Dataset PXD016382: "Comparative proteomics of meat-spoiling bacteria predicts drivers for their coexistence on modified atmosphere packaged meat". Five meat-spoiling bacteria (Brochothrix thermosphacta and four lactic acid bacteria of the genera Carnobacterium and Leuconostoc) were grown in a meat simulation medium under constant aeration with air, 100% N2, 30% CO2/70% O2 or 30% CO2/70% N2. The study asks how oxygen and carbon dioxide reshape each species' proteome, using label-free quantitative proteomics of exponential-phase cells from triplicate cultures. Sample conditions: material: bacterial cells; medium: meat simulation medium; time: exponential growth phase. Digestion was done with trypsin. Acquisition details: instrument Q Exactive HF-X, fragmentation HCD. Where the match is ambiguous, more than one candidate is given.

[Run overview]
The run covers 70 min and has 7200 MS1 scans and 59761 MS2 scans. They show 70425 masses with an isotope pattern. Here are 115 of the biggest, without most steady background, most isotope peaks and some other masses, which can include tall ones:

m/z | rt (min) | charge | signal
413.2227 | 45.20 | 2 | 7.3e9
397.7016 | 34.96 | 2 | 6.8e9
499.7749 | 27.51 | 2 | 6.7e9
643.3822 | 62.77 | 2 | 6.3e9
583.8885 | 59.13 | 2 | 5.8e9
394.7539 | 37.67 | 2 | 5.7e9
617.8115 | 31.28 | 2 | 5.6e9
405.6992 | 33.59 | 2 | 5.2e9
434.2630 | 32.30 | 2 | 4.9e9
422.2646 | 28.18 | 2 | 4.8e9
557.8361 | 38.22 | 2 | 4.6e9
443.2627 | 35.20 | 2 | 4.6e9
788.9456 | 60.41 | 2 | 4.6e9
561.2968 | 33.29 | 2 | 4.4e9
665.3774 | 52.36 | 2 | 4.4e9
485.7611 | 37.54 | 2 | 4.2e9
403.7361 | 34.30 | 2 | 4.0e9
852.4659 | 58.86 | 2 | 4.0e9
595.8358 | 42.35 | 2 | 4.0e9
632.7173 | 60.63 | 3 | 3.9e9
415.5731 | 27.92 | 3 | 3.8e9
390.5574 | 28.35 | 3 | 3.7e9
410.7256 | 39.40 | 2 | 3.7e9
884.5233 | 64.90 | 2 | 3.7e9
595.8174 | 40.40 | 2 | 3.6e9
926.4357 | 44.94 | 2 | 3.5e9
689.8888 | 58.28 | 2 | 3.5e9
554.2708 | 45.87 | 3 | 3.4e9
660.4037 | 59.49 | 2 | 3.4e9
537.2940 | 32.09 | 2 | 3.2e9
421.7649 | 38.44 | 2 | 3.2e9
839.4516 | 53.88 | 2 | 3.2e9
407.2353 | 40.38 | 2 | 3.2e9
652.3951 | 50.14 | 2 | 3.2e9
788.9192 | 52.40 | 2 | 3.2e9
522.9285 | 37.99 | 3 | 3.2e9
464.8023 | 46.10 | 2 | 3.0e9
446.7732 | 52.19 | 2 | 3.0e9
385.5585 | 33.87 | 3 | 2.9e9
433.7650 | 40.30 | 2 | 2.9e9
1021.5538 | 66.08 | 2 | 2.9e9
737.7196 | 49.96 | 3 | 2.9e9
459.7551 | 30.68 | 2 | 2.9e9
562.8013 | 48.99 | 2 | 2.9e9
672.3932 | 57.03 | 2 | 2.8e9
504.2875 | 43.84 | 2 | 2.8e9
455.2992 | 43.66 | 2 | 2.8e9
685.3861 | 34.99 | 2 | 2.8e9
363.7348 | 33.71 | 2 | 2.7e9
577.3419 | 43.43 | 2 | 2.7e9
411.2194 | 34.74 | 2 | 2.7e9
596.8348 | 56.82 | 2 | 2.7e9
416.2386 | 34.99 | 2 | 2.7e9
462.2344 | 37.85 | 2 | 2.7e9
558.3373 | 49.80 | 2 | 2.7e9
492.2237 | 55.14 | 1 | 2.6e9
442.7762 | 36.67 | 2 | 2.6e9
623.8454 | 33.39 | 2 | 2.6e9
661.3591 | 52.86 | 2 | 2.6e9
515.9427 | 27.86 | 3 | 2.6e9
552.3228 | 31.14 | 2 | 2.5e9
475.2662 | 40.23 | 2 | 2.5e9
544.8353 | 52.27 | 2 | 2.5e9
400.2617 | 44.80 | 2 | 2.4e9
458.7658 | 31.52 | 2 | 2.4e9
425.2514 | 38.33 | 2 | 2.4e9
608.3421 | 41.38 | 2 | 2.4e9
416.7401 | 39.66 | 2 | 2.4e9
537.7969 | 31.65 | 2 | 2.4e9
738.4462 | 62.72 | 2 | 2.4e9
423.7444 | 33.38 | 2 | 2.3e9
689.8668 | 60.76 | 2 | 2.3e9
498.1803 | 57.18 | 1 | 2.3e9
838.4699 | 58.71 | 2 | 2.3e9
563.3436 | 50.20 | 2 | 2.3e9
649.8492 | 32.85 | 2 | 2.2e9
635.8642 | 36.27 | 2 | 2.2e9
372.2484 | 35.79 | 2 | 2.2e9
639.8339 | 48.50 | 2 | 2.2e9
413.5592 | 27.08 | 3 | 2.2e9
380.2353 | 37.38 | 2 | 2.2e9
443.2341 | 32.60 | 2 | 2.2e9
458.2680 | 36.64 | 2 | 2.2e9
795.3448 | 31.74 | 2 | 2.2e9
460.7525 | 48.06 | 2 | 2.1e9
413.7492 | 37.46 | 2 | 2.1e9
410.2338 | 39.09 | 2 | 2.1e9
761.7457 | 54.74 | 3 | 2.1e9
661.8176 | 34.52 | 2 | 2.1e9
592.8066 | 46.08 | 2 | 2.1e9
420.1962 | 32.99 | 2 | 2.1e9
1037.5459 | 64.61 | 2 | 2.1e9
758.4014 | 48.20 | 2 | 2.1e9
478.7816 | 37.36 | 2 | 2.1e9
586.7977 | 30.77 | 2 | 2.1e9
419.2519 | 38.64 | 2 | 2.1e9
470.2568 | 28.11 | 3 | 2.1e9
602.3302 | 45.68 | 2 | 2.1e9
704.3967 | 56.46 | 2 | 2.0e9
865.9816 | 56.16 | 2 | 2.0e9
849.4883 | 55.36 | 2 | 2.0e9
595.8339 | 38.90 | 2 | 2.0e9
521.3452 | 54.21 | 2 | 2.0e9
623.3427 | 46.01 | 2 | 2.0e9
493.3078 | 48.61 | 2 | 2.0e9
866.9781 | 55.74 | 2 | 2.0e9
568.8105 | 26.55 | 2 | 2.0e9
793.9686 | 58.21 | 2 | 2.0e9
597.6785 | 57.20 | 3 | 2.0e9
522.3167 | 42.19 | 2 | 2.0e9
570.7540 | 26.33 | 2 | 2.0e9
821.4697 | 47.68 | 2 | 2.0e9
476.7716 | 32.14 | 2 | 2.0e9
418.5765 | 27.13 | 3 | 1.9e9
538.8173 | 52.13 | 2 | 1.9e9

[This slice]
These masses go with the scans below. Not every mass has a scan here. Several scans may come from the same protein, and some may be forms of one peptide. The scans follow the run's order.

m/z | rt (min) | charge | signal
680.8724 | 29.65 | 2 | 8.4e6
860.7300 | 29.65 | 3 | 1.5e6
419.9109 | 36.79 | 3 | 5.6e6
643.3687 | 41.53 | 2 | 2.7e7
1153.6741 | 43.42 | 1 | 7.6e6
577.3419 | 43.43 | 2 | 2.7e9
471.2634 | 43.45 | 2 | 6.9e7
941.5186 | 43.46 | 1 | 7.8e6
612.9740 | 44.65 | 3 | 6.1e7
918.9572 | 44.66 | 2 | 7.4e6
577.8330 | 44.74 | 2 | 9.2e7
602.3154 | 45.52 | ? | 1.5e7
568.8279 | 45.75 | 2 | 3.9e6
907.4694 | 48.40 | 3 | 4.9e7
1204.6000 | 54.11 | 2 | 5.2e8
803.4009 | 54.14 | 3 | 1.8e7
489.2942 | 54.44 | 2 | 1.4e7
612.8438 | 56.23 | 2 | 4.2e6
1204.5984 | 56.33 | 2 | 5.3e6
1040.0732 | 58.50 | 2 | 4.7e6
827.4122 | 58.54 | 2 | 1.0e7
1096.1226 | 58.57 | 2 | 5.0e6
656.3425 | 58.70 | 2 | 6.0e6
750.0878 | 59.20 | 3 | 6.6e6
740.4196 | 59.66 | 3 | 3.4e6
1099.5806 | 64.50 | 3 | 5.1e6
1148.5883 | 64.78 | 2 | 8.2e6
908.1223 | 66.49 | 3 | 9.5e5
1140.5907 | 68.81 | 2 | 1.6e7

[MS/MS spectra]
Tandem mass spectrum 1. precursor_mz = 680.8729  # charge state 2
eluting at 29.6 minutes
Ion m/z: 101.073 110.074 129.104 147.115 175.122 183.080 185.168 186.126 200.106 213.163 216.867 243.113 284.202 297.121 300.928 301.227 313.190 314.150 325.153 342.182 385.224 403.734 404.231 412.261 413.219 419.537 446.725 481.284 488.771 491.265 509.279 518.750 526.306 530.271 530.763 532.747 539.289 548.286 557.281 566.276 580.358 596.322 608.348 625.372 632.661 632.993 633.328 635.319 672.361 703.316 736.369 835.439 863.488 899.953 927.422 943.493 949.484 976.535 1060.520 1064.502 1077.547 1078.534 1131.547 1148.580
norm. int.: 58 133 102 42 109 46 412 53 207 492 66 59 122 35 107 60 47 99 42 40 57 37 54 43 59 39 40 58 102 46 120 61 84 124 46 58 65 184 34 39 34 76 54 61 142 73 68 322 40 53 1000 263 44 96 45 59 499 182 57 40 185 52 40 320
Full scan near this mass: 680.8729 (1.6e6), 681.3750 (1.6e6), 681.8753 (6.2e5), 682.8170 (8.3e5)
Assignment: VLAQNVTSGSTQR
Confidence: almost certain, 99%
Source protein: 3'-5' exonuclease DinG (dinG, A0A1D2LZY0)
Peak annotations: 175.12 -> y1; 404.23 -> y3; 491.27 -> y4; 548.29 -> y5; 635.32 -> y6; 736.37 -> y7; 835.44 -> y8; 949.48 -> y9; 1077.55 -> y10; 1148.58 -> y11; 213.16 -> b2; 284.20 -> b3; 412.26 -> b4; 526.31 -> b5; 625.37 -> b6; 530.27 -> y5-H2O; 1060.52 -> y10-NH3; 530.76 -> y10-NH3++; 1131.55 -> y11-NH3; 566.28 -> y11-NH3++; 509.28 -> b5-NH3; 608.35 -> b6-NH3; 185.17 -> a2; 672.36 -> p-NH3++; 200.11 -> int(AQ); 243.11 -> int(QN); 313.19 -> int(LAQ); 314.15 -> int(AQN); 342.18 -> int(QNV); 413.22 -> int(AQNV); 101.07 -> imm(Q)

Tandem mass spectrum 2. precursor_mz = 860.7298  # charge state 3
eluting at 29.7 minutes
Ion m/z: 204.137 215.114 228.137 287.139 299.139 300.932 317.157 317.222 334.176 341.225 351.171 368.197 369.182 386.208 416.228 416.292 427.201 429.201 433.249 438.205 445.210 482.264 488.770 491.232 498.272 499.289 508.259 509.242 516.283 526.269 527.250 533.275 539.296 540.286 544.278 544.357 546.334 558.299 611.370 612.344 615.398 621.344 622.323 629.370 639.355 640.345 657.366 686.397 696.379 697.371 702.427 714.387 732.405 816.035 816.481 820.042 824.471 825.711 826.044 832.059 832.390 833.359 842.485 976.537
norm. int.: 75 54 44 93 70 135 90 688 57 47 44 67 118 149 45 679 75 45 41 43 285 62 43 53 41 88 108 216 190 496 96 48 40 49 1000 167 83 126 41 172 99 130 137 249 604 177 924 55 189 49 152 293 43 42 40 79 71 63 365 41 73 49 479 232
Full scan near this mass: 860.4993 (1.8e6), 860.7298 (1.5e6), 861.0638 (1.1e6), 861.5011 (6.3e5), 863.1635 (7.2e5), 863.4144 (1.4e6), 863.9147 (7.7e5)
Assignment: unidentified

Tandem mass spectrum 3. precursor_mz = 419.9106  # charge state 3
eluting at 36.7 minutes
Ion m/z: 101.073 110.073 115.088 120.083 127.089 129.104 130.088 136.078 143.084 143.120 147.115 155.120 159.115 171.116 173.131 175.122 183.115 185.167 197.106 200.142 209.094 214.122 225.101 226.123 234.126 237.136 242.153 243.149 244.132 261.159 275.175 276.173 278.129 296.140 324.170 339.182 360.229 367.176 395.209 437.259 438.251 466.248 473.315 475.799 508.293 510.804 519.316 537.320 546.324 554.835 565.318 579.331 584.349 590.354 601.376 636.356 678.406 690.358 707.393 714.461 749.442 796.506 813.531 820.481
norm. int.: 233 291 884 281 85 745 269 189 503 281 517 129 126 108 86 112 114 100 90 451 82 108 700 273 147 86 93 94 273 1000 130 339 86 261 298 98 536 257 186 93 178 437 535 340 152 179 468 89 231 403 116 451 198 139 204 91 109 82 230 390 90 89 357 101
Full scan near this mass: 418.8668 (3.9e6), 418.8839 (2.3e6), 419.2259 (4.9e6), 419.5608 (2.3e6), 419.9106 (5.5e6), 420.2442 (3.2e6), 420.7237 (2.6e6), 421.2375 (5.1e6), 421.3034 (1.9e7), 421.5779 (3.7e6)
Assignment: no reliable match

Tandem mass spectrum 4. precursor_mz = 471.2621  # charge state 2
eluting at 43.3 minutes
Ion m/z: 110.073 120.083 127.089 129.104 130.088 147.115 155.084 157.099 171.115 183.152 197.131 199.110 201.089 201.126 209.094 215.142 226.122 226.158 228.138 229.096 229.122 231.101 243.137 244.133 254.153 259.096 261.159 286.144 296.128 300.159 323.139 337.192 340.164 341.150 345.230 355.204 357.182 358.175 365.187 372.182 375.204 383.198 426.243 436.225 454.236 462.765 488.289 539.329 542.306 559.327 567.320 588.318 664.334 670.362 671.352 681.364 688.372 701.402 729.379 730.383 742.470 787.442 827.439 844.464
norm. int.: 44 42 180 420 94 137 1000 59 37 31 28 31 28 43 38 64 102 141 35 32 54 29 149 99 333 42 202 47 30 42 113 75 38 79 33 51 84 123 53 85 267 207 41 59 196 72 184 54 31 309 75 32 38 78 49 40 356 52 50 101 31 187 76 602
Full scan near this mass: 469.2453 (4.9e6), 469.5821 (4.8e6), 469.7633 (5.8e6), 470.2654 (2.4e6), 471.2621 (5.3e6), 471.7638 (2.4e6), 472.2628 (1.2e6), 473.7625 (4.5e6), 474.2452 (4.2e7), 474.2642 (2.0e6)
Assignment: PGVEALNNK
Confidence: almost certain, 99%
Source protein: Phosphoglycerate kinase (pgk, A0A1D2KJJ8)
Peak annotations: 147.12 -> y1; 261.16 -> y2; 375.20 -> y3; 488.29 -> y4; 559.33 -> y5; 688.37 -> y6; 787.44 -> y7; 844.46 -> y8; 155.08 -> b2; 254.15 -> b3; 383.20 -> b4; 454.24 -> b5; 567.32 -> b6; 681.36 -> b7; 129.10 -> y1-H2O; 130.09 -> y1-NH3; 244.13 -> y2-NH3; 358.18 -> y3-NH3; 542.31 -> y5-NH3; 670.36 -> y6-H2O; 671.35 -> y6-NH3; 827.44 -> y8-NH3; 365.19 -> b4-H2O; 436.23 -> b5-H2O; 664.33 -> b7-NH3; 127.09 -> a2; 226.16 -> a3; 355.20 -> a4; 426.24 -> a5; 539.33 -> a6; 157.10 -> int(GV); 201.09 -> int(EA); 201.13 -> int(VE-CO); 228.14 -> int(LN); 229.10 -> int(NN); 229.12 -> int(VE); 286.14 -> int(GVE); 300.16 -> int(VEA); 357.18 -> int(GVEA)

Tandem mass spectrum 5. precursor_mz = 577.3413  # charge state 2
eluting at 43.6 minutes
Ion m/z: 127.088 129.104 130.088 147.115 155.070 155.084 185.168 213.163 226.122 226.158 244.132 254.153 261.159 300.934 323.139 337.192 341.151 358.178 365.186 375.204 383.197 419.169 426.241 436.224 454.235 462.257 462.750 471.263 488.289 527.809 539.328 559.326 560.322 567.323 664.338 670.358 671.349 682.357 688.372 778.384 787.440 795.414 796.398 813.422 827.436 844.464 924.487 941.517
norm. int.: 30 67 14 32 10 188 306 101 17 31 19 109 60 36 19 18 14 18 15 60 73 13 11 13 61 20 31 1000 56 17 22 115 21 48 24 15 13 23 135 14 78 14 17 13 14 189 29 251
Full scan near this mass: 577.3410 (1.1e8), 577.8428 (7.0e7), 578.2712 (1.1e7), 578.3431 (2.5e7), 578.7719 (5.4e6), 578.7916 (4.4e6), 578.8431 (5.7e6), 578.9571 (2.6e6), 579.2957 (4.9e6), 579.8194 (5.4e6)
Against scan 4, the neutral mass is about 212.16 Da heavier. The two peak together, so the shorter may have broken off the longer in the ion source. Recurring here: scan 4's y1, y2, y3, y4, y5, y6, y7 and y8.
Assignment: VLPGVEALNNK
Confidence: almost certain, 99%
Source protein: Phosphoglycerate kinase (pgk, A0A1D2KJJ8)
Peak annotations: 147.12 -> y1; 261.16 -> y2; 375.20 -> y3; 488.29 -> y4; 559.33 -> y5; 688.37 -> y6; 787.44 -> y7; 844.46 -> y8; 941.52 -> y9; 471.26 -> y9++; 527.81 -> y10++; 213.16 -> b2; 129.10 -> y1-H2O; 130.09 -> y1-NH3; 244.13 -> y2-NH3; 358.18 -> y3-NH3; 670.36 -> y6-H2O; 671.35 -> y6-NH3; 827.44 -> y8-NH3; 924.49 -> y9-NH3; 462.26 -> y9-H2O++; 462.75 -> y9-NH3++; 185.17 -> a2; 127.09 -> int(PG-CO); 155.08 -> int(PG); 254.15 -> int(PGV); 383.20 -> int(PGVE); 454.24 -> int(PGVEA); 567.32 -> int(PGVEAL)

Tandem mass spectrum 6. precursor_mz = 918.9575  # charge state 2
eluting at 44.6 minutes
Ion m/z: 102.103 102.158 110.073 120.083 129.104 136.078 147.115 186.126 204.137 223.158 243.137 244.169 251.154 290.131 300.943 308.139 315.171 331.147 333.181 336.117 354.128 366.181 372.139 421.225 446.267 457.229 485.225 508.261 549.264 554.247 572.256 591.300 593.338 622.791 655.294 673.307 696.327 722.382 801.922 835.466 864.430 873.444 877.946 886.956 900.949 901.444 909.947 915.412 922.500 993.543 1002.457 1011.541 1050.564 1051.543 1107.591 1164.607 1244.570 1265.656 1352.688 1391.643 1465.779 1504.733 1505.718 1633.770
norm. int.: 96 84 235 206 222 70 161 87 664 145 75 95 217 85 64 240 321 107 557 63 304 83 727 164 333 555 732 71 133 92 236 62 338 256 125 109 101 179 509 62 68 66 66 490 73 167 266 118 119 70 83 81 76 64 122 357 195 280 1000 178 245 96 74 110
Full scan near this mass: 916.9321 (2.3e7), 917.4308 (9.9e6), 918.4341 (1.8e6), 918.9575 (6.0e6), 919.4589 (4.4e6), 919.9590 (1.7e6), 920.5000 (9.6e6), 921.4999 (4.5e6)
Assignment: M[Oxidation]SHISTGGGASLEFIEGK
Confidence: almost certain, 99%
Source protein: Phosphoglycerate kinase (pgk, A0A1D2KJJ8)
Peak annotations: 147.12 -> y1; 204.14 -> y2; 333.18 -> y3; 446.27 -> y4; 593.34 -> y5; 722.38 -> y6; 835.47 -> y7; 922.50 -> y8; 993.54 -> y9; 1050.56 -> y10; 1107.59 -> y11; 1164.61 -> y12; 1265.66 -> y13; 1352.69 -> y14; 1465.78 -> y15; 801.92 -> y16++; 372.14 -> b3; 485.23 -> b4; 572.26 -> b5; 673.31 -> b6; 915.41 -> b10; 1244.57 -> b13; 622.79 -> b13++; 1391.64 -> b14; 696.33 -> b14++; 1504.73 -> b15; 1633.77 -> b16; 129.10 -> y1-H2O; 186.13 -> y2-H2O; 315.17 -> y3-H2O; 308.14 -> b3-CH4SO; 354.13 -> b3-H2O; 421.23 -> b4-CH4SO; 508.26 -> b5-CH4SO; 554.25 -> b5-H2O; 655.29 -> b6-H2O; 549.26 -> b12-H2O++; 457.23 -> a4; 886.96 -> p-CH4SO++; 909.95 -> p-H2O++; 223.16 -> int(HI-CO); 243.14 -> int(LE); 251.15 -> int(HI); 110.07 -> imm(H); 120.08 -> imm(F)

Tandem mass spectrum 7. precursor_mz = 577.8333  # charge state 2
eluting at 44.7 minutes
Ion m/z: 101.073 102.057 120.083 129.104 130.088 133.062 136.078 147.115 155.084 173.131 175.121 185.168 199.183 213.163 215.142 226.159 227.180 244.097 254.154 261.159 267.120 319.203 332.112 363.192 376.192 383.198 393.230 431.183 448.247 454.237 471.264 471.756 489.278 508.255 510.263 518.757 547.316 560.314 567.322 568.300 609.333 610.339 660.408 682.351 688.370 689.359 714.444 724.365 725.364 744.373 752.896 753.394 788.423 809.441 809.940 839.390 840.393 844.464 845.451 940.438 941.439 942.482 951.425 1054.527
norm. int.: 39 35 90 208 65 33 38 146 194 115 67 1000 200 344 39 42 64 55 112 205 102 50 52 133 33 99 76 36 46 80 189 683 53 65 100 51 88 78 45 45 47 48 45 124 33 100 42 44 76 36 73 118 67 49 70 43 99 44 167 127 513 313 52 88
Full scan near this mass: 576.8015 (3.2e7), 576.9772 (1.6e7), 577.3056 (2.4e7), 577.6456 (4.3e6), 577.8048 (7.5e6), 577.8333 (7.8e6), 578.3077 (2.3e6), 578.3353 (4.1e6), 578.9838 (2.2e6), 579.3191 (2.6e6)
Relative to scan 5, this peptide measures about 0.98 Da heavier. Shared peaks include scan 5's b2, y1 and y2. Shifted by that mass: that scan's y3 to 376.19, y4 to 489.28, y5 to 560.31, y6 to 689.36, y7 to 788.42.
Assignment: VLPGVEALN[Deamidated]NK
Confidence: highly likely, 95%
Source protein: Phosphoglycerate kinase (pgk, A0A1D2KJJ8)
Peak annotations: 147.12 -> y1; 261.16 -> y2; 376.19 -> y3; 489.28 -> y4; 560.31 -> y5; 689.36 -> y6; 788.42 -> y7; 845.45 -> y8; 471.76 -> y9++; 213.16 -> b2; 129.10 -> y1-H2O; 130.09 -> y1-NH3; 471.26 -> y4-H2O; 185.17 -> a2; 155.08 -> int(PG); 254.15 -> int(PGV); 383.20 -> int(PGVE); 454.24 -> int(PGVEA); 567.32 -> int(PGVEAL); 102.06 -> imm(E)

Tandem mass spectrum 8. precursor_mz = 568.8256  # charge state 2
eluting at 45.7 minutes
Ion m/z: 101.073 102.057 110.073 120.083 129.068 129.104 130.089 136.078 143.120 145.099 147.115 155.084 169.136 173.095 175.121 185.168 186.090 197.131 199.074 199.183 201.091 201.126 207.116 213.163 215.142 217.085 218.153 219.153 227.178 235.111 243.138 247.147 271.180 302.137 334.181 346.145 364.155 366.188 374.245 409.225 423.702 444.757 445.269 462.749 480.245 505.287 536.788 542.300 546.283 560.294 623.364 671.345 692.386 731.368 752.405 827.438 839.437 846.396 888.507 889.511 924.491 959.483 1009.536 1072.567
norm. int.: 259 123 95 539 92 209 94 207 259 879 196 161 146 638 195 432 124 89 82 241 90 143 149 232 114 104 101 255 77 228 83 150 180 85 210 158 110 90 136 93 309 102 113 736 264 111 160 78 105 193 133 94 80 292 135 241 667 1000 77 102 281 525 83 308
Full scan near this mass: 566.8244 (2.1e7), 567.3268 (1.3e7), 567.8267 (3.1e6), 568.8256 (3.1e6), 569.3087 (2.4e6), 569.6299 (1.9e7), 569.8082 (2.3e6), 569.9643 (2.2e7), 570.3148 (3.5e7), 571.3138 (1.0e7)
Assignment: VLPGVEALNN[Ammonia-loss]K
Confidence: less likely, 35%
Alternative assignments: VLPGVEALN[Ammonia-loss]NK, less likely, 35%; something unlisted, less likely, 30%
The site of the modification is ambiguous.
Source protein: Phosphoglycerate kinase (pgk, A0A1D2KJJ8), if the peptide is right
Peak annotations (first sequence): 147.12 -> y1; 542.30 -> y5; 671.35 -> y6; 827.44 -> y8; 924.49 -> y9; 462.75 -> y9++; 213.16 -> b2; 129.10 -> y1-H2O; 130.09 -> y1-NH3; 752.41 -> y7-H2O; 185.17 -> a2; 102.06 -> imm(E)

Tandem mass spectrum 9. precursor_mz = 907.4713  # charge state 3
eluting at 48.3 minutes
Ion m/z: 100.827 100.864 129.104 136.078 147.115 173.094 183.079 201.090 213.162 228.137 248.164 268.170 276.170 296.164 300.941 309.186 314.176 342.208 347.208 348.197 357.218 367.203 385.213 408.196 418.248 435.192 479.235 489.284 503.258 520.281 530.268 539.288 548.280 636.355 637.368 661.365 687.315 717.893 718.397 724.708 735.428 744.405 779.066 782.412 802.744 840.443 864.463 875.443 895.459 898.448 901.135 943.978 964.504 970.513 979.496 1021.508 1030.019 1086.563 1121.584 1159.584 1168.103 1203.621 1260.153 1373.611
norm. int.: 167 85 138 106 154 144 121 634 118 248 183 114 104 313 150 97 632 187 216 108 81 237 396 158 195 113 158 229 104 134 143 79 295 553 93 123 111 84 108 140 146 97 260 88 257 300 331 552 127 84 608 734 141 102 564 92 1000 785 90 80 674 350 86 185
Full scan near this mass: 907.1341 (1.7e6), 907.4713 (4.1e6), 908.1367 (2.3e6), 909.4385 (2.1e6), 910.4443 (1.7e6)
Assignment: no reliable match

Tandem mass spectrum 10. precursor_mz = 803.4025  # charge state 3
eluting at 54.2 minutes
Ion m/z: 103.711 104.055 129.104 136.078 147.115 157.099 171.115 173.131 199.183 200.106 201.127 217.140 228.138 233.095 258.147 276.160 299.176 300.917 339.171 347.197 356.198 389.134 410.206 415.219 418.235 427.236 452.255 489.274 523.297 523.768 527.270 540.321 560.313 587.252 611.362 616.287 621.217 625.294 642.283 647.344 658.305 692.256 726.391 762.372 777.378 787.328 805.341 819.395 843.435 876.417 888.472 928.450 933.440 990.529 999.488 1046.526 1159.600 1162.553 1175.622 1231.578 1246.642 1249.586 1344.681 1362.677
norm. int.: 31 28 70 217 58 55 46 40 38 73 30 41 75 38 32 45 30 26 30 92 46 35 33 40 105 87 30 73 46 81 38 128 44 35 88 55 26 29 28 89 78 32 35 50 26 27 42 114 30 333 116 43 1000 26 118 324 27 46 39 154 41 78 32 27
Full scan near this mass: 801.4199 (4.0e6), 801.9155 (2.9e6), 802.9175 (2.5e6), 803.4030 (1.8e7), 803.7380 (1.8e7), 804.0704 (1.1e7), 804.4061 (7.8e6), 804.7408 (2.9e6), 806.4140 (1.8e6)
Assignment: GVAQALADSDAYSIIGGGDSAAAAEK
Confidence: almost certain, 99%
Source protein: Phosphoglycerate kinase (pgk, A0A1D2KJJ8)
Peak annotations: 147.12 -> y1; 276.16 -> y2; 347.20 -> y3; 418.24 -> y4; 489.27 -> y5; 560.31 -> y6; 647.34 -> y7; 762.37 -> y8; 819.40 -> y9; 876.42 -> y10; 933.44 -> y11; 1046.53 -> y12; 523.77 -> y12++; 1246.64 -> y14; 157.10 -> b2; 228.14 -> b3; 356.20 -> b4; 427.24 -> b5; 540.32 -> b6; 611.36 -> b7; 726.39 -> b8; 928.45 -> b10; 999.49 -> b11; 1162.55 -> b12; 1249.59 -> b13; 1362.68 -> b14; 258.15 -> y2-H2O; 339.17 -> b4-NH3; 410.21 -> b5-NH3; 523.30 -> b6-NH3; 1231.58 -> b13-H2O; 129.10 -> a2; 171.12 -> int(VA); 173.13 -> int(SI-CO); 200.11 -> int(AQ); 201.13 -> int(SI); 299.18 -> int(VAQ); 389.13 -> int(ADSD); 136.08 -> imm(Y)

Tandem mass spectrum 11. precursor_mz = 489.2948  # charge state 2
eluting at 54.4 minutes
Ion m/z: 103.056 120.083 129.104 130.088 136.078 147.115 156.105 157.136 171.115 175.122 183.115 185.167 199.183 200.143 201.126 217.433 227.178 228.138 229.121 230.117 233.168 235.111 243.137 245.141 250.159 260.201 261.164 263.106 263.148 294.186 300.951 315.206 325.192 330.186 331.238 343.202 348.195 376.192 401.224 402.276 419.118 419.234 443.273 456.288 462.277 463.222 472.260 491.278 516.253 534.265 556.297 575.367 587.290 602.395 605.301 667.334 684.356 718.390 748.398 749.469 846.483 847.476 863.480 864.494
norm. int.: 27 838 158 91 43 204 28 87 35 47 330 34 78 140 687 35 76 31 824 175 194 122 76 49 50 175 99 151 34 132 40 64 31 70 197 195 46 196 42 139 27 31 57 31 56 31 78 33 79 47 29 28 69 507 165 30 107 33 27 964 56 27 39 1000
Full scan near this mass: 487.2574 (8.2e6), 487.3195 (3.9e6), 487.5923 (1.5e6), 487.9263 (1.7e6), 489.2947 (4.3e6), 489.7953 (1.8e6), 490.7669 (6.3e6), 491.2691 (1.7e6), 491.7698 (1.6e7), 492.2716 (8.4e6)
Assignment: IDFLSAAIK
Confidence: almost certain, 99%
Source protein: 2-amino-4-hydroxy-6-hydroxymethyldihydropteridine diphosphokinase (folK, A0A2X0QMZ7)
Peak annotations: 147.12 -> y1; 260.20 -> y2; 331.24 -> y3; 402.28 -> y4; 602.40 -> y6; 749.47 -> y7; 864.49 -> y8; 229.12 -> b2; 376.19 -> b3; 718.39 -> b7; 129.10 -> y1-H2O; 130.09 -> y1-NH3; 846.48 -> y8-H2O; 847.48 -> y8-NH3; 201.13 -> a2; 348.20 -> a3; 230.12 -> int(SAA); 233.17 -> int(FL-CO); 235.11 -> int(DF-CO); 261.16 -> int(FL); 263.11 -> int(DF); 343.20 -> int(LSAA); 419.23 -> int(FLSA); 463.22 -> int(DFLS); 120.08 -> imm(F)

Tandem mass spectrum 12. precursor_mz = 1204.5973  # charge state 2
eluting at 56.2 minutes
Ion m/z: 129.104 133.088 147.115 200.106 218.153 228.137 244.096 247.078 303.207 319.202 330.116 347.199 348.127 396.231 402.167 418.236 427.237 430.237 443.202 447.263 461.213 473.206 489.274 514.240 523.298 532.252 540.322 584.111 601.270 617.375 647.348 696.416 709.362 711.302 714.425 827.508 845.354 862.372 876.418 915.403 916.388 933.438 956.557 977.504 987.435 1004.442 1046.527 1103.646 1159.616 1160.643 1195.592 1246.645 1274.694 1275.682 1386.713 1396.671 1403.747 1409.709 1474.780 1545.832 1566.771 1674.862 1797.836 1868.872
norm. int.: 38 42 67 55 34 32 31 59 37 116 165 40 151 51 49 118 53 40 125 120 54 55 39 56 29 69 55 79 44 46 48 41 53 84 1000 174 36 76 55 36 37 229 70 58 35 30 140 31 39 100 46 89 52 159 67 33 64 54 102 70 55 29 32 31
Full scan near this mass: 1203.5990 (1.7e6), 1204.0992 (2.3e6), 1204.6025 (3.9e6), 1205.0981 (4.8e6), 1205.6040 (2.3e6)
The same neutral mass as scan 10, at another charge, but 2 min later. The peaks in common include scan 10's y3, y4, y5, y7, y10, y11, y12 and y14.
Assignment: GVAQALADSDAYSIIGGGDSAAAAEK
Confidence: almost certain, 99%
Source protein: Phosphoglycerate kinase (pgk, A0A1D2KJJ8)
Peak annotations: 147.12 -> y1; 347.20 -> y3; 418.24 -> y4; 489.27 -> y5; 647.35 -> y7; 876.42 -> y10; 933.44 -> y11; 1046.53 -> y12; 1159.62 -> y13; 1246.65 -> y14; 1409.71 -> y15; 1797.84 -> y19; 1868.87 -> y20; 228.14 -> b3; 427.24 -> b5; 540.32 -> b6; 523.30 -> b6-NH3; 709.36 -> b8-NH3; 129.10 -> a2; 1195.59 -> p-H2O++

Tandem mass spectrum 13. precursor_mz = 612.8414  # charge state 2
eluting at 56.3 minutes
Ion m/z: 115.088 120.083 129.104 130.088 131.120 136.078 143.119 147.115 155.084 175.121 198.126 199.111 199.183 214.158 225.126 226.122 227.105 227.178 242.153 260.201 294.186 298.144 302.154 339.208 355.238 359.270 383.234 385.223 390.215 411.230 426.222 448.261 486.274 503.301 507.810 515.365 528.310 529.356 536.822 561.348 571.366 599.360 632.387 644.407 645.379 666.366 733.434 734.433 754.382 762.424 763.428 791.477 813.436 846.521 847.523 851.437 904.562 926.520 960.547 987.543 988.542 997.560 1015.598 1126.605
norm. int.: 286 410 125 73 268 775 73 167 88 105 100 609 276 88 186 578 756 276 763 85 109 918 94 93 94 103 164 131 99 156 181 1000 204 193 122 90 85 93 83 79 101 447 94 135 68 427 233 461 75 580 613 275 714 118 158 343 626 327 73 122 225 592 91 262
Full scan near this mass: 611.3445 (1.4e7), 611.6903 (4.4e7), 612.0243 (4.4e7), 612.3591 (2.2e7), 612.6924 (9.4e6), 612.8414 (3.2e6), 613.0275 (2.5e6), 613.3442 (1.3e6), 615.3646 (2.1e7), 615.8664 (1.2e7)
Assignment: ILFPTLDSYR
Confidence: highly likely, 90%
Source protein: 3'-5' exonuclease DinG (dinG, A0A1D2LZY0)
Peak annotations: 175.12 -> y1; 754.38 -> y6; 851.44 -> y7; 426.22 -> y7++; 227.18 -> b2; 199.18 -> a2; 120.08 -> imm(F); 136.08 -> imm(Y)
Looks chimeric with: RLDTIYPQITAIPGFK (3+, m/z 611.69): 147.12 -> y1; 294.19 -> y2; 385.22 -> b3; 448.26 -> y4; 486.27 -> b4; 561.35 -> y5; 599.36 -> b5; 632.39 -> y6; 733.43 -> y7; 762.42 -> b6; 846.52 -> y8; 987.54 -> b8

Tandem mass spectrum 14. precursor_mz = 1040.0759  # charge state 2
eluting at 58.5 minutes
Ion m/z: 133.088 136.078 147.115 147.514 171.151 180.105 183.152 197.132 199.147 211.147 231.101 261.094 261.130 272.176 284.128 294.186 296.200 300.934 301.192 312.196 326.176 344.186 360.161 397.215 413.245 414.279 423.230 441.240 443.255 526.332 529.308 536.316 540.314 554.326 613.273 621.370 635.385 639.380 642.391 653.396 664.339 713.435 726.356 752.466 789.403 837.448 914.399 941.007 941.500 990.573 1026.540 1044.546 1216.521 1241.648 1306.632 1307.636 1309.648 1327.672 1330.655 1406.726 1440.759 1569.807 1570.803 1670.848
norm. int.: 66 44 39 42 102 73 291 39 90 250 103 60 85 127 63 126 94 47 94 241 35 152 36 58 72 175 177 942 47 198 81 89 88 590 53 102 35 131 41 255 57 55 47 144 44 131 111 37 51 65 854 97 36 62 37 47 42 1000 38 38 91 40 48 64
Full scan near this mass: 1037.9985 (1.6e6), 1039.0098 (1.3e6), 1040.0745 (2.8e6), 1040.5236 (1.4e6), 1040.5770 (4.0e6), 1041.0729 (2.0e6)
Assignment: VVPITEIPADW[Oxidation]EALDIGPK
Confidence: more likely than not, 75%
Alternative assignments: something unlisted, less likely, 25%
Source protein: Phosphoglycerate kinase (pgk, A0A1D2KJJ8), if the peptide is right
Peak annotations: 147.12 -> y1; 301.19 -> y3; 414.28 -> y4; 529.31 -> y5; 642.39 -> y6; 713.44 -> y7; 1044.55 -> y9; 1327.67 -> y12; 664.34 -> y12++; 1440.76 -> y13; 1569.81 -> y14; 1670.85 -> y15; 941.01 -> y17++; 199.15 -> b2; 296.20 -> b3; 639.38 -> b6; 752.47 -> b7; 1026.54 -> y9-H2O; 1309.65 -> y12-H2O; 621.37 -> b6-H2O; 171.15 -> a2; 284.13 -> int(PAD); 294.19 -> int(PIT-H2O); 312.20 -> int(PIT); 326.18 -> int(ITE-H2O); 344.19 -> int(ITE); 397.22 -> int(IPAD); 413.25 -> int(ALDI); 441.24 -> int(PITE); 554.33 -> int(PITEI); 941.50 -> y17++ iso1; 1570.80 -> y14 iso1

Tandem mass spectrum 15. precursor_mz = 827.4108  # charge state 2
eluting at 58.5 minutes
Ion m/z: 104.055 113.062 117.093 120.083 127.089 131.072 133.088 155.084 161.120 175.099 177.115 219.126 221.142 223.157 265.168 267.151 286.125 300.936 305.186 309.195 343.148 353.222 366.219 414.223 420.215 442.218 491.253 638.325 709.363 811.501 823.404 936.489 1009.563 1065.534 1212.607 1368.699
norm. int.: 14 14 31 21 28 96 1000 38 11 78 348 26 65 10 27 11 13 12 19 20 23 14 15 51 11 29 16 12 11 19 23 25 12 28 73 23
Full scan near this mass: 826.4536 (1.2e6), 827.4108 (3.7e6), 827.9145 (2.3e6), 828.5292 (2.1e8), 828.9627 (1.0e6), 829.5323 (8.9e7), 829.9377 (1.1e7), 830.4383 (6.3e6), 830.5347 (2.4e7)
Assignment: GPMGVFELNAFADGTK
Confidence: almost certain, 99%
Source protein: Phosphoglycerate kinase (pgk, A0A1D2KJJ8)
Peak annotations: 305.19 -> y3; 420.22 -> y4; 491.25 -> y5; 638.33 -> y6; 709.36 -> y7; 823.40 -> y8; 936.49 -> y9; 1065.53 -> y10; 1212.61 -> y11; 1368.70 -> y13; 155.08 -> b2; 286.13 -> b3; 343.15 -> b4; 442.22 -> b5; 127.09 -> a2; 414.22 -> a5; 104.06 -> imm(M); 120.08 -> imm(F)

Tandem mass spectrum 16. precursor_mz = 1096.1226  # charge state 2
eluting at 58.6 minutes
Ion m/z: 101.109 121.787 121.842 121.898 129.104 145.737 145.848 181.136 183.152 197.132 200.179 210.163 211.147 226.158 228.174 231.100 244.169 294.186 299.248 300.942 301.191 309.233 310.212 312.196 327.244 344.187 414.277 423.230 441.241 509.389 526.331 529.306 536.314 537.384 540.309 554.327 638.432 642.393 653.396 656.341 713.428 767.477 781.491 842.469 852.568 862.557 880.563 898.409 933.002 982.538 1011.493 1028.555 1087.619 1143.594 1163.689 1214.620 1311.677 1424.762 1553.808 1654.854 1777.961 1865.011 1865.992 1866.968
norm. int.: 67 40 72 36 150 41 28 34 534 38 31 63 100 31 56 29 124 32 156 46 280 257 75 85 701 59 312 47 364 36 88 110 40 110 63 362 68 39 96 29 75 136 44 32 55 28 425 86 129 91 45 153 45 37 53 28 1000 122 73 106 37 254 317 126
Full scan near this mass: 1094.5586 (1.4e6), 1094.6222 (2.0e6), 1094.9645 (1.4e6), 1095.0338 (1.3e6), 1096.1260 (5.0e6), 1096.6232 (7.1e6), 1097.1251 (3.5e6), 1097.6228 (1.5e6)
Assignment: KVVPITEIPADWEALDIGPK
Confidence: almost certain, 99%
Source protein: Phosphoglycerate kinase (pgk, A0A1D2KJJ8)
Peak annotations: 244.17 -> y2; 301.19 -> y3; 414.28 -> y4; 529.31 -> y5; 642.39 -> y6; 713.43 -> y7; 842.47 -> y8; 1028.56 -> y9; 1143.59 -> y10; 1214.62 -> y11; 1311.68 -> y12; 656.34 -> y12++; 1424.76 -> y13; 1553.81 -> y14; 1654.85 -> y15; 1865.01 -> y17; 933.00 -> y17++; 982.54 -> y18++; 228.17 -> b2; 327.24 -> b3; 537.38 -> b5; 638.43 -> b6; 767.48 -> b7; 880.56 -> b8; 1163.69 -> b11; 1777.96 -> b16; 129.10 -> y1-H2O; 226.16 -> y2-H2O; 210.16 -> b2-H2O; 211.15 -> b2-NH3; 309.23 -> b3-H2O; 862.56 -> b8-H2O; 101.11 -> a1; 200.18 -> a2; 299.25 -> a3; 509.39 -> a5; 852.57 -> a8; 197.13 -> int(VP); 231.10 -> int(TE); 294.19 -> int(PIT-H2O); 312.20 -> int(PIT); 344.19 -> int(ITE); 441.24 -> int(PITE); 554.33 -> int(PITEI)

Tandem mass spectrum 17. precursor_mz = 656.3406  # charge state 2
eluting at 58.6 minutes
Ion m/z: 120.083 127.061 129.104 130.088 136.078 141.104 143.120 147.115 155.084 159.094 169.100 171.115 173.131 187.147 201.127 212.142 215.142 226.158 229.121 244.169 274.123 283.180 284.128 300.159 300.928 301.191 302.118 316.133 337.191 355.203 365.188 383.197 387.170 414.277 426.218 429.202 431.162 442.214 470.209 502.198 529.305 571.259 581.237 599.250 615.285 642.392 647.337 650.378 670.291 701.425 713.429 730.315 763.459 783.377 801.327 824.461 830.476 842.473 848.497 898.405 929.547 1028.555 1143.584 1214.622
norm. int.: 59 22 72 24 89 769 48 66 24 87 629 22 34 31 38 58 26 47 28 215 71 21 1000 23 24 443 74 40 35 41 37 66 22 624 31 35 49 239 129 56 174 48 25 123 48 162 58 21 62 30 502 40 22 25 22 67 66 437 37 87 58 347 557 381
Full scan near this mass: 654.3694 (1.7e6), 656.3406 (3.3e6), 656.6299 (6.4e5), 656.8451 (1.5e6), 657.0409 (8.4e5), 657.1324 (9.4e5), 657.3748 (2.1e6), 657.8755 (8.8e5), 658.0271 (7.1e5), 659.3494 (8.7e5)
Compared with scan 16, this peptide measures about 879.56 Da lighter. The peaks in common include that scan's y4, y5, y6, y7, y8, y9, y10 and y11. Shifted by that mass: scan 16's b11 to 284.13 (b3 here), b16 to 898.41 (b8 here).
Assignment: PADWEALDIGPK
Confidence: almost certain, 99%
Source protein: Phosphoglycerate kinase (pgk, A0A1D2KJJ8)
Peak annotations: 147.12 -> y1; 244.17 -> y2; 301.19 -> y3; 414.28 -> y4; 529.31 -> y5; 642.39 -> y6; 713.43 -> y7; 842.47 -> y8; 1028.56 -> y9; 1143.58 -> y10; 1214.62 -> y11; 169.10 -> b2; 284.13 -> b3; 470.21 -> b4; 599.25 -> b5; 670.29 -> b6; 783.38 -> b7; 898.41 -> b8; 129.10 -> y1-H2O; 130.09 -> y1-NH3; 226.16 -> y2-H2O; 283.18 -> y3-H2O; 824.46 -> y8-H2O; 141.10 -> a2; 442.21 -> a4; 571.26 -> a5; 647.34 -> p-H2O++; 143.12 -> int(IG-CO); 155.08 -> int(GP); 171.12 -> int(IG); 201.13 -> int(LD-CO); 229.12 -> int(LD); 274.12 -> int(DW-CO); 300.16 -> int(ALD); 302.12 -> int(DW); 316.13 -> int(WE); 383.20 -> int(DIGP); 387.17 -> int(WEA); 429.20 -> int(EALD); 431.16 -> int(DWE); 502.20 -> int(ADWE); 159.09 -> imm(W)

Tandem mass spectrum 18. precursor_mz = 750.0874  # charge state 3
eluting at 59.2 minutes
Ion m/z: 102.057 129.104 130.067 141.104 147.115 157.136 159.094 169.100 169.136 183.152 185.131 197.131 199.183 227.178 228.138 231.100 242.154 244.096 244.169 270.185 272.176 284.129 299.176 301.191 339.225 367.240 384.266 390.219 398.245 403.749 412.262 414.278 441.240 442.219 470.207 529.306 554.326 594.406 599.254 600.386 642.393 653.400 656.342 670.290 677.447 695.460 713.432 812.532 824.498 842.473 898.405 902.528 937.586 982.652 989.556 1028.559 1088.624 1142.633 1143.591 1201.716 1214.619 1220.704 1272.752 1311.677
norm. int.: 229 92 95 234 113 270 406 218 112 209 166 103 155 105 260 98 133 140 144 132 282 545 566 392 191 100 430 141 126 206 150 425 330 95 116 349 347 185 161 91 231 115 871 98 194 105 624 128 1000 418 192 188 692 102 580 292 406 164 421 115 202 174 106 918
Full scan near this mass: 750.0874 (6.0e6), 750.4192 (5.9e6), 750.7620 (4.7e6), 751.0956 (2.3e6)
Compared with scan 16, the neutral mass is about 57.01 Da heavier. Recurring here: scan 16's y6, y7, y8, y9, y10, y11, y12 and y12++. Shifted by that mass: scan 16's b5 to 594.41, b7 to 824.50, b8 to 937.59, b11 to 1220.70.
Assignment: [Carbamidomethyl]-KVVPITEIPADWEALDIGPK
Confidence: about even, 60%
Alternative assignments: K[Carbamidomethyl]VVPITEIPADWEALDIGPK, less likely, 10%; something unlisted, less likely, 30%
The site of the modification is ambiguous.
Source protein: Phosphoglycerate kinase (pgk, A0A1D2KJJ8), if the peptide is right
Peak annotations (first sequence): 147.12 -> y1; 244.17 -> y2; 301.19 -> y3; 414.28 -> y4; 529.31 -> y5; 642.39 -> y6; 713.43 -> y7; 842.47 -> y8; 1028.56 -> y9; 1143.59 -> y10; 1214.62 -> y11; 1311.68 -> y12; 656.34 -> y12++; 384.27 -> b3; 594.41 -> b5; 695.46 -> b6; 824.50 -> b7; 937.59 -> b8; 1220.70 -> b11; 129.10 -> y1-H2O; 367.24 -> b3-NH3; 677.45 -> b6-H2O; 339.23 -> b6-H2O++; 403.75 -> b7-H2O++; 141.10 -> int(PA-CO); 157.14 -> int(AL-CO); 169.10 -> int(PA); 169.14 -> int(VP-CO); 185.13 -> int(AL); 197.13 -> int(VP); 231.10 -> int(TE); 284.13 -> int(PAD); 441.24 -> int(PITE); 554.33 -> int(PITEI); 599.25 -> int(PADWE); 670.29 -> int(PADWEA); 102.06 -> imm(E); 159.09 -> imm(W)

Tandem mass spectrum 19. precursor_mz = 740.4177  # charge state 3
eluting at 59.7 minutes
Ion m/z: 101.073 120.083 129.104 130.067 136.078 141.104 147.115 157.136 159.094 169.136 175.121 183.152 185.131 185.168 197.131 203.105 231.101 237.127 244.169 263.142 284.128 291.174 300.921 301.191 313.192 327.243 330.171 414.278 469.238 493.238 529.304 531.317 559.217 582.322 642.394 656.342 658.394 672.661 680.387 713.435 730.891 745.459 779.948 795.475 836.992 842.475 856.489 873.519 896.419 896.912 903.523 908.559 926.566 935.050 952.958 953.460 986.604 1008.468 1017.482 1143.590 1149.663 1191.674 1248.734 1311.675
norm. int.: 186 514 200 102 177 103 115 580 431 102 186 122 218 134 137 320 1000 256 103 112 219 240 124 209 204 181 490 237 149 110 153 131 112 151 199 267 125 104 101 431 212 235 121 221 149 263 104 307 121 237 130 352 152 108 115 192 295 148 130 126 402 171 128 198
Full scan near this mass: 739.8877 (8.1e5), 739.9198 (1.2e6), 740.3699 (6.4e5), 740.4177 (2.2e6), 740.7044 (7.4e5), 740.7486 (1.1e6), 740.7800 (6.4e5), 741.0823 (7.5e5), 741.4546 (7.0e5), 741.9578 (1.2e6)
Against scan 16, the neutral mass is about 28.00 Da heavier. Shared peaks include that scan's y4, y5, y6, y7, y8, y10, y12 and y12++. Shifted by that mass: scan 16's b7 to 795.48, b8 to 908.56, b11 to 1191.67.
Assignment: KVVPIT[Formyl]EIPADWEALDIGPK
Confidence: highly likely, 85%
Alternative assignments: something unlisted, less likely, 15%
Source protein: Phosphoglycerate kinase (pgk, A0A1D2KJJ8)
Peak annotations: 147.12 -> y1; 244.17 -> y2; 301.19 -> y3; 414.28 -> y4; 529.30 -> y5; 642.39 -> y6; 713.44 -> y7; 842.48 -> y8; 1143.59 -> y10; 1311.68 -> y12; 656.34 -> y12++; 327.24 -> b3; 795.48 -> b7; 908.56 -> b8; 1191.67 -> b11; 129.10 -> y1-H2O; 680.39 -> b12-H2O++; 284.13 -> int(PAD); 469.24 -> int(PIT[Formyl]E); 582.32 -> int(PIT[Formyl]EI); 159.09 -> imm(W)

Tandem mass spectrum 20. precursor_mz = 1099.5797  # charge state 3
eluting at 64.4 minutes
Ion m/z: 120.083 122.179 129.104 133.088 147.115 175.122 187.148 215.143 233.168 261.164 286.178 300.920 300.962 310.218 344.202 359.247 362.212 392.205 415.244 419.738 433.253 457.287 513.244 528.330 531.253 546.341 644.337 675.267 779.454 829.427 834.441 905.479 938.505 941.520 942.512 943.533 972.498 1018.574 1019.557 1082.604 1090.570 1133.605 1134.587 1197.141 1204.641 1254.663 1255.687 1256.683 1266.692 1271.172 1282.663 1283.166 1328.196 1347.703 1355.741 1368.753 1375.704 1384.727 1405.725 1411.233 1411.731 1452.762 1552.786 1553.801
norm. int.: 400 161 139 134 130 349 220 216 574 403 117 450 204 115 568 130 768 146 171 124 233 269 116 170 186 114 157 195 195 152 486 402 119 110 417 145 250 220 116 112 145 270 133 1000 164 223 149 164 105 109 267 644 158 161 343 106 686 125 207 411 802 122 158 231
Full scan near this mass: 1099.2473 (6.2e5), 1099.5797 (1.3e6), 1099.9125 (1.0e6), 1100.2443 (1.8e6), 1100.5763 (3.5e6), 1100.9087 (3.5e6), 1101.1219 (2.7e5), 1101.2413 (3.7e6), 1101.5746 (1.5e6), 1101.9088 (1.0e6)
Assignment: FITIAGEGNPNTAQFTHQIEALYGLSYAIR at M+1
Confidence: highly likely, 85%
Alternative assignments: something unlisted, less likely, 15%
Source protein: Uncharacterized conserved protein (BTBSAS_20016, A0A2X0QHS7)
Peak annotations: 175.12 -> y1; 359.25 -> y3; 779.45 -> y7; 942.51 -> y8; 1255.69 -> y11; 1368.75 -> y12; 941.52 -> y16++; 1197.14 -> y21++; 1282.66 -> y23++; 1375.70 -> y25++; 1411.23 -> y26++; 261.16 -> b2; 362.21 -> b3; 546.34 -> b5; 344.20 -> b3-H2O; 457.29 -> b4-H2O; 528.33 -> b5-H2O; 1552.79 -> b29-NH3++; 233.17 -> a2; 286.18 -> int(TIA); 120.08 -> imm(F); 1256.68 -> y11 iso1; 1283.17 -> y23++ iso1; 1411.73 -> y26++ iso1

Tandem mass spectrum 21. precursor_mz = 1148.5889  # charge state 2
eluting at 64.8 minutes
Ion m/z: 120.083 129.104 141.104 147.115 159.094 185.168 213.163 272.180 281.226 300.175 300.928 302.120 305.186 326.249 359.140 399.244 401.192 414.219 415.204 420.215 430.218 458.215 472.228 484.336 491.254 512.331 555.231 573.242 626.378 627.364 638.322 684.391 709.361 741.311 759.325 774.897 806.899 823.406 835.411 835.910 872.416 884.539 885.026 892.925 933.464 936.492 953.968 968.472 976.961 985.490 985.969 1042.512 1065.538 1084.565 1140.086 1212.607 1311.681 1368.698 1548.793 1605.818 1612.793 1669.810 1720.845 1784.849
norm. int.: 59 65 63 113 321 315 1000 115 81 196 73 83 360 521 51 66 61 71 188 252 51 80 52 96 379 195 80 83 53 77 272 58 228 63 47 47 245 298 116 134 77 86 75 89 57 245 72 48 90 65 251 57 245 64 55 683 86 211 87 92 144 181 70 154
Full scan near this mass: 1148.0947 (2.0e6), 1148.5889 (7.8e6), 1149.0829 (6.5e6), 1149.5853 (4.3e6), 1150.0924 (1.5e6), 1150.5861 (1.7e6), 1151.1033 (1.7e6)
Compared with scan 15, this peptide measures about 642.36 Da heavier. The peaks in common include scan 15's y5, y6, y7, y8, y9, y10, y11 and y13. Moved by the same mass: that scan's b4 to 985.49 (b9 here), b5 to 1084.57 (b10 here).
Assignment: LVIWN[Deamidated]GPM[Oxidation]GVFELNAFADGTK
Confidence: almost certain, 98%
Source protein: Phosphoglycerate kinase (pgk, A0A1D2KJJ8)
Peak annotations: 147.12 -> y1; 305.19 -> y3; 420.22 -> y4; 491.25 -> y5; 638.32 -> y6; 709.36 -> y7; 823.41 -> y8; 936.49 -> y9; 1065.54 -> y10; 1212.61 -> y11; 1311.68 -> y12; 1368.70 -> y13; 1612.79 -> y15; 806.90 -> y15++; 1669.81 -> y16; 835.41 -> y16++; 1784.85 -> y17; 892.93 -> y17++; 985.97 -> y18++; 1042.51 -> y19++; 213.16 -> b2; 326.25 -> b3; 512.33 -> b4; 627.36 -> b5; 985.49 -> b9; 1084.57 -> b10; 129.10 -> y1-H2O; 1548.79 -> y15-CH4SO; 774.90 -> y15-CH4SO++; 1605.82 -> y16-CH4SO; 1720.85 -> y17-CH4SO; 953.97 -> y18-CH4SO++; 976.96 -> y18-H2O++; 968.47 -> b9-NH3; 185.17 -> a2; 484.34 -> a4; 272.18 -> int(IW-CO); 300.18 -> int(IW); 302.12 -> int(WN[Deamidated]); 359.14 -> int(WN[Deamidated]G); 399.24 -> int(VIW); 401.19 -> int(PM[Oxidation]GV); 415.20 -> int(IWN[Deamidated]); 472.23 -> int(IWN[Deamidated]G); 120.08 -> imm(F); 159.09 -> imm(W); 835.91 -> y16++ iso1

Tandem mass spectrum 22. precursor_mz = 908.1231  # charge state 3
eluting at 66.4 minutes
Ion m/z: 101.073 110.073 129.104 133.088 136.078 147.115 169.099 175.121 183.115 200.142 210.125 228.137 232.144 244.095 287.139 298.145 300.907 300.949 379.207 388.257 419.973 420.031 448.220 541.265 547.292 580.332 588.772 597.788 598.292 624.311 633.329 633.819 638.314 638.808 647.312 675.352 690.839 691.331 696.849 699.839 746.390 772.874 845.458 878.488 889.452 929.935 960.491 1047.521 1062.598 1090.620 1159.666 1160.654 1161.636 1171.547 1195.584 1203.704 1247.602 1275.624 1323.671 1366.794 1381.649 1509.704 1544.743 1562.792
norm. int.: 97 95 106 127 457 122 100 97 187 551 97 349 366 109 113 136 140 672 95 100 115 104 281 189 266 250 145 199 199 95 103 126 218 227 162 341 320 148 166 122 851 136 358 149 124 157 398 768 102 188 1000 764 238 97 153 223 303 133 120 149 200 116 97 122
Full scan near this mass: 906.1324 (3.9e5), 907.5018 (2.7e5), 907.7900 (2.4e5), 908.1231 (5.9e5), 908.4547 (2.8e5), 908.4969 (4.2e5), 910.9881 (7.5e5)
Assignment: QVSVNEYAHALADYLSDVAQVTDGR at M+1
Confidence: almost certain, 98%
Source protein: 3'-5' exonuclease DinG (dinG, A0A1D2LZY0)
Peak annotations: 175.12 -> y1; 232.14 -> y2; 448.22 -> y4; 547.29 -> y5; 675.35 -> y6; 746.39 -> y7; 845.46 -> y8; 960.49 -> y9; 1047.52 -> y10; 1323.67 -> y12; 1247.60 -> y23++; 228.14 -> b2; 699.84 -> b13++; 210.13 -> b2-H2O; 298.15 -> b3-NH3; 541.27 -> b10-H2O++; 1195.58 -> b11-NH3; 598.29 -> b11-NH3++; 633.33 -> b12-H2O++; 633.82 -> b12-NH3++; 1381.65 -> b13-NH3; 690.84 -> b13-H2O++; 691.33 -> b13-NH3++; 1544.74 -> b14-NH3; 772.87 -> b14-NH3++; 929.94 -> b17-H2O++; 101.07 -> a1; 200.14 -> a2; 244.10 -> int(NE); 110.07 -> imm(H); 136.08 -> imm(Y)

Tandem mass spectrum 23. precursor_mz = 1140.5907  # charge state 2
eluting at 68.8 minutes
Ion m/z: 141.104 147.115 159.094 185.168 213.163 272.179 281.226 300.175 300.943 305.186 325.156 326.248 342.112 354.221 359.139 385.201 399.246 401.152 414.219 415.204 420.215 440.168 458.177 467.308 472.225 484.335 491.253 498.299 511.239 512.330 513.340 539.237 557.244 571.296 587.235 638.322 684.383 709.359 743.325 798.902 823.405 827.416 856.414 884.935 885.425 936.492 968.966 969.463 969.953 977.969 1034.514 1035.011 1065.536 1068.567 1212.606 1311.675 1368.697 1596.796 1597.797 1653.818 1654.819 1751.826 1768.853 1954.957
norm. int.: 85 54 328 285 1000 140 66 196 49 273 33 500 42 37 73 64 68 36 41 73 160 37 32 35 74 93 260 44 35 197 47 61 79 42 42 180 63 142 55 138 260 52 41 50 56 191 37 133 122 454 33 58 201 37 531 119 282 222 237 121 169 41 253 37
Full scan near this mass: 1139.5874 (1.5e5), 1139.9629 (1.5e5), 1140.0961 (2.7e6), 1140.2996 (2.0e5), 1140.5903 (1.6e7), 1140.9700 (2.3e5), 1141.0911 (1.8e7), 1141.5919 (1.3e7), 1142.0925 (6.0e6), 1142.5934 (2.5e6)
Compared with scan 21, this peptide measures about 16.00 Da lighter. Recurring here: that scan's y6, y7, y8, y9, y10, y11, y12 and y13. Shifted by that mass, divided by the ion's charge: that scan's b10 to 1068.57, y15 to 1596.80, y15++ to 798.90, y16 to 1653.82, y16++ to 827.42.
Assignment: LVIWN[Deamidated]GPMGVFELNAFADGTK
Confidence: almost certain, 99%
Source protein: Phosphoglycerate kinase (pgk, A0A1D2KJJ8)
Peak annotations: 147.12 -> y1; 305.19 -> y3; 420.22 -> y4; 491.25 -> y5; 638.32 -> y6; 709.36 -> y7; 823.41 -> y8; 936.49 -> y9; 1065.54 -> y10; 1212.61 -> y11; 1311.68 -> y12; 1368.70 -> y13; 1596.80 -> y15; 798.90 -> y15++; 1653.82 -> y16; 827.42 -> y16++; 1768.85 -> y17; 977.97 -> y18++; 1034.51 -> y19++; 213.16 -> b2; 326.25 -> b3; 512.33 -> b4; 684.38 -> b6; 1068.57 -> b10; 1751.83 -> y17-NH3; 968.97 -> y18-H2O++; 969.46 -> y18-NH3++; 185.17 -> a2; 484.34 -> a4; 272.18 -> int(IW-CO); 300.18 -> int(IW); 359.14 -> int(WN[Deamidated]G); 399.25 -> int(VIW); 401.15 -> int(N[Deamidated]GPM); 415.20 -> int(IWN[Deamidated]); 472.23 -> int(IWN[Deamidated]G); 159.09 -> imm(W); 1035.01 -> y19++ iso1; 1597.80 -> y15 iso1; 1654.82 -> y16 iso1

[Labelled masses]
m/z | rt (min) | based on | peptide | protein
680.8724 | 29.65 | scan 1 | VLAQNVTSGSTQR | dinG
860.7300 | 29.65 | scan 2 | unlabelled | -
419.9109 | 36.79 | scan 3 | unlabelled | -
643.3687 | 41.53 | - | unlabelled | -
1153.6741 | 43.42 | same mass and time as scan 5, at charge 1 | VLPGVEALNNK | pgk
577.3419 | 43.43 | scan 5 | VLPGVEALNNK | pgk
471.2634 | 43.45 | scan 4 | PGVEALNNK | pgk
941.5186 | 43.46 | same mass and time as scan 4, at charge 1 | PGVEALNNK | pgk
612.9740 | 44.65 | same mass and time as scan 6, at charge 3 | M[Oxidation]SHISTGGGASLEFIEGK | pgk
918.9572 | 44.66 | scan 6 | M[Oxidation]SHISTGGGASLEFIEGK | pgk
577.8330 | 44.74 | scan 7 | VLPGVEALN[Deamidated]NK | pgk
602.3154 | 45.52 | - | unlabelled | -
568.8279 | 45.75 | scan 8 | VLPGVEALNN[Ammonia-loss]K (only a guess) | pgk, if the peptide is right
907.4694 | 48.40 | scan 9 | unlabelled | -
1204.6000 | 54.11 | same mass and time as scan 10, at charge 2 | GVAQALADSDAYSIIGGGDSAAAAEK | pgk
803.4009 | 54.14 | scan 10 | GVAQALADSDAYSIIGGGDSAAAAEK | pgk
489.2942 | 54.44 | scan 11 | IDFLSAAIK | folK
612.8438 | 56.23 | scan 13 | ILFPTLDSYR | dinG
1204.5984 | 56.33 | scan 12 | GVAQALADSDAYSIIGGGDSAAAAEK | pgk
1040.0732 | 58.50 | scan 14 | VVPITEIPADW[Oxidation]EALDIGPK (uncertain) | pgk, if the peptide is right
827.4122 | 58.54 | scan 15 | GPMGVFELNAFADGTK | pgk
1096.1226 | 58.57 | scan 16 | KVVPITEIPADWEALDIGPK | pgk
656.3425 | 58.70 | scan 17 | PADWEALDIGPK | pgk
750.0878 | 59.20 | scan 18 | [Carbamidomethyl]-KVVPITEIPADWEALDIGPK (uncertain) | pgk, if the peptide is right
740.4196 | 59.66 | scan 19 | KVVPIT[Formyl]EIPADWEALDIGPK | pgk
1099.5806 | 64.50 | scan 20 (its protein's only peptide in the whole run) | FITIAGEGNPNTAQFTHQIEALYGLSYAIR at M+1 | Uncharacterized conserved protein (A0A2X0QHS7) (rests on one peptide)
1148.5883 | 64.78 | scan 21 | LVIWN[Deamidated]GPM[Oxidation]GVFELNAFADGTK | pgk
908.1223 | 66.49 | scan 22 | QVSVNEYAHALADYLSDVAQVTDGR at M+1 | dinG
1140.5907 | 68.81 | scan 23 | LVIWN[Deamidated]GPMGVFELNAFADGTK | pgk

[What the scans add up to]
- Scans 1, 13 and 22: 3 peptides of 3'-5' exonuclease DinG (dinG, A0A1D2LZY0). These scans cover residues 126-135, 724-748 and 777-789 of its 930 residues.
- Scans 4, 5, 6, 7, 10, 12, 15, 16, 17, 19, 21 and 23: 8 peptides of Phosphoglycerate kinase (pgk, A0A1D2KJJ8). These scans cover residues 279-298, 312-358 and 365-393 of its 393 residues. Scans 8, 14 and 18 may belong here too.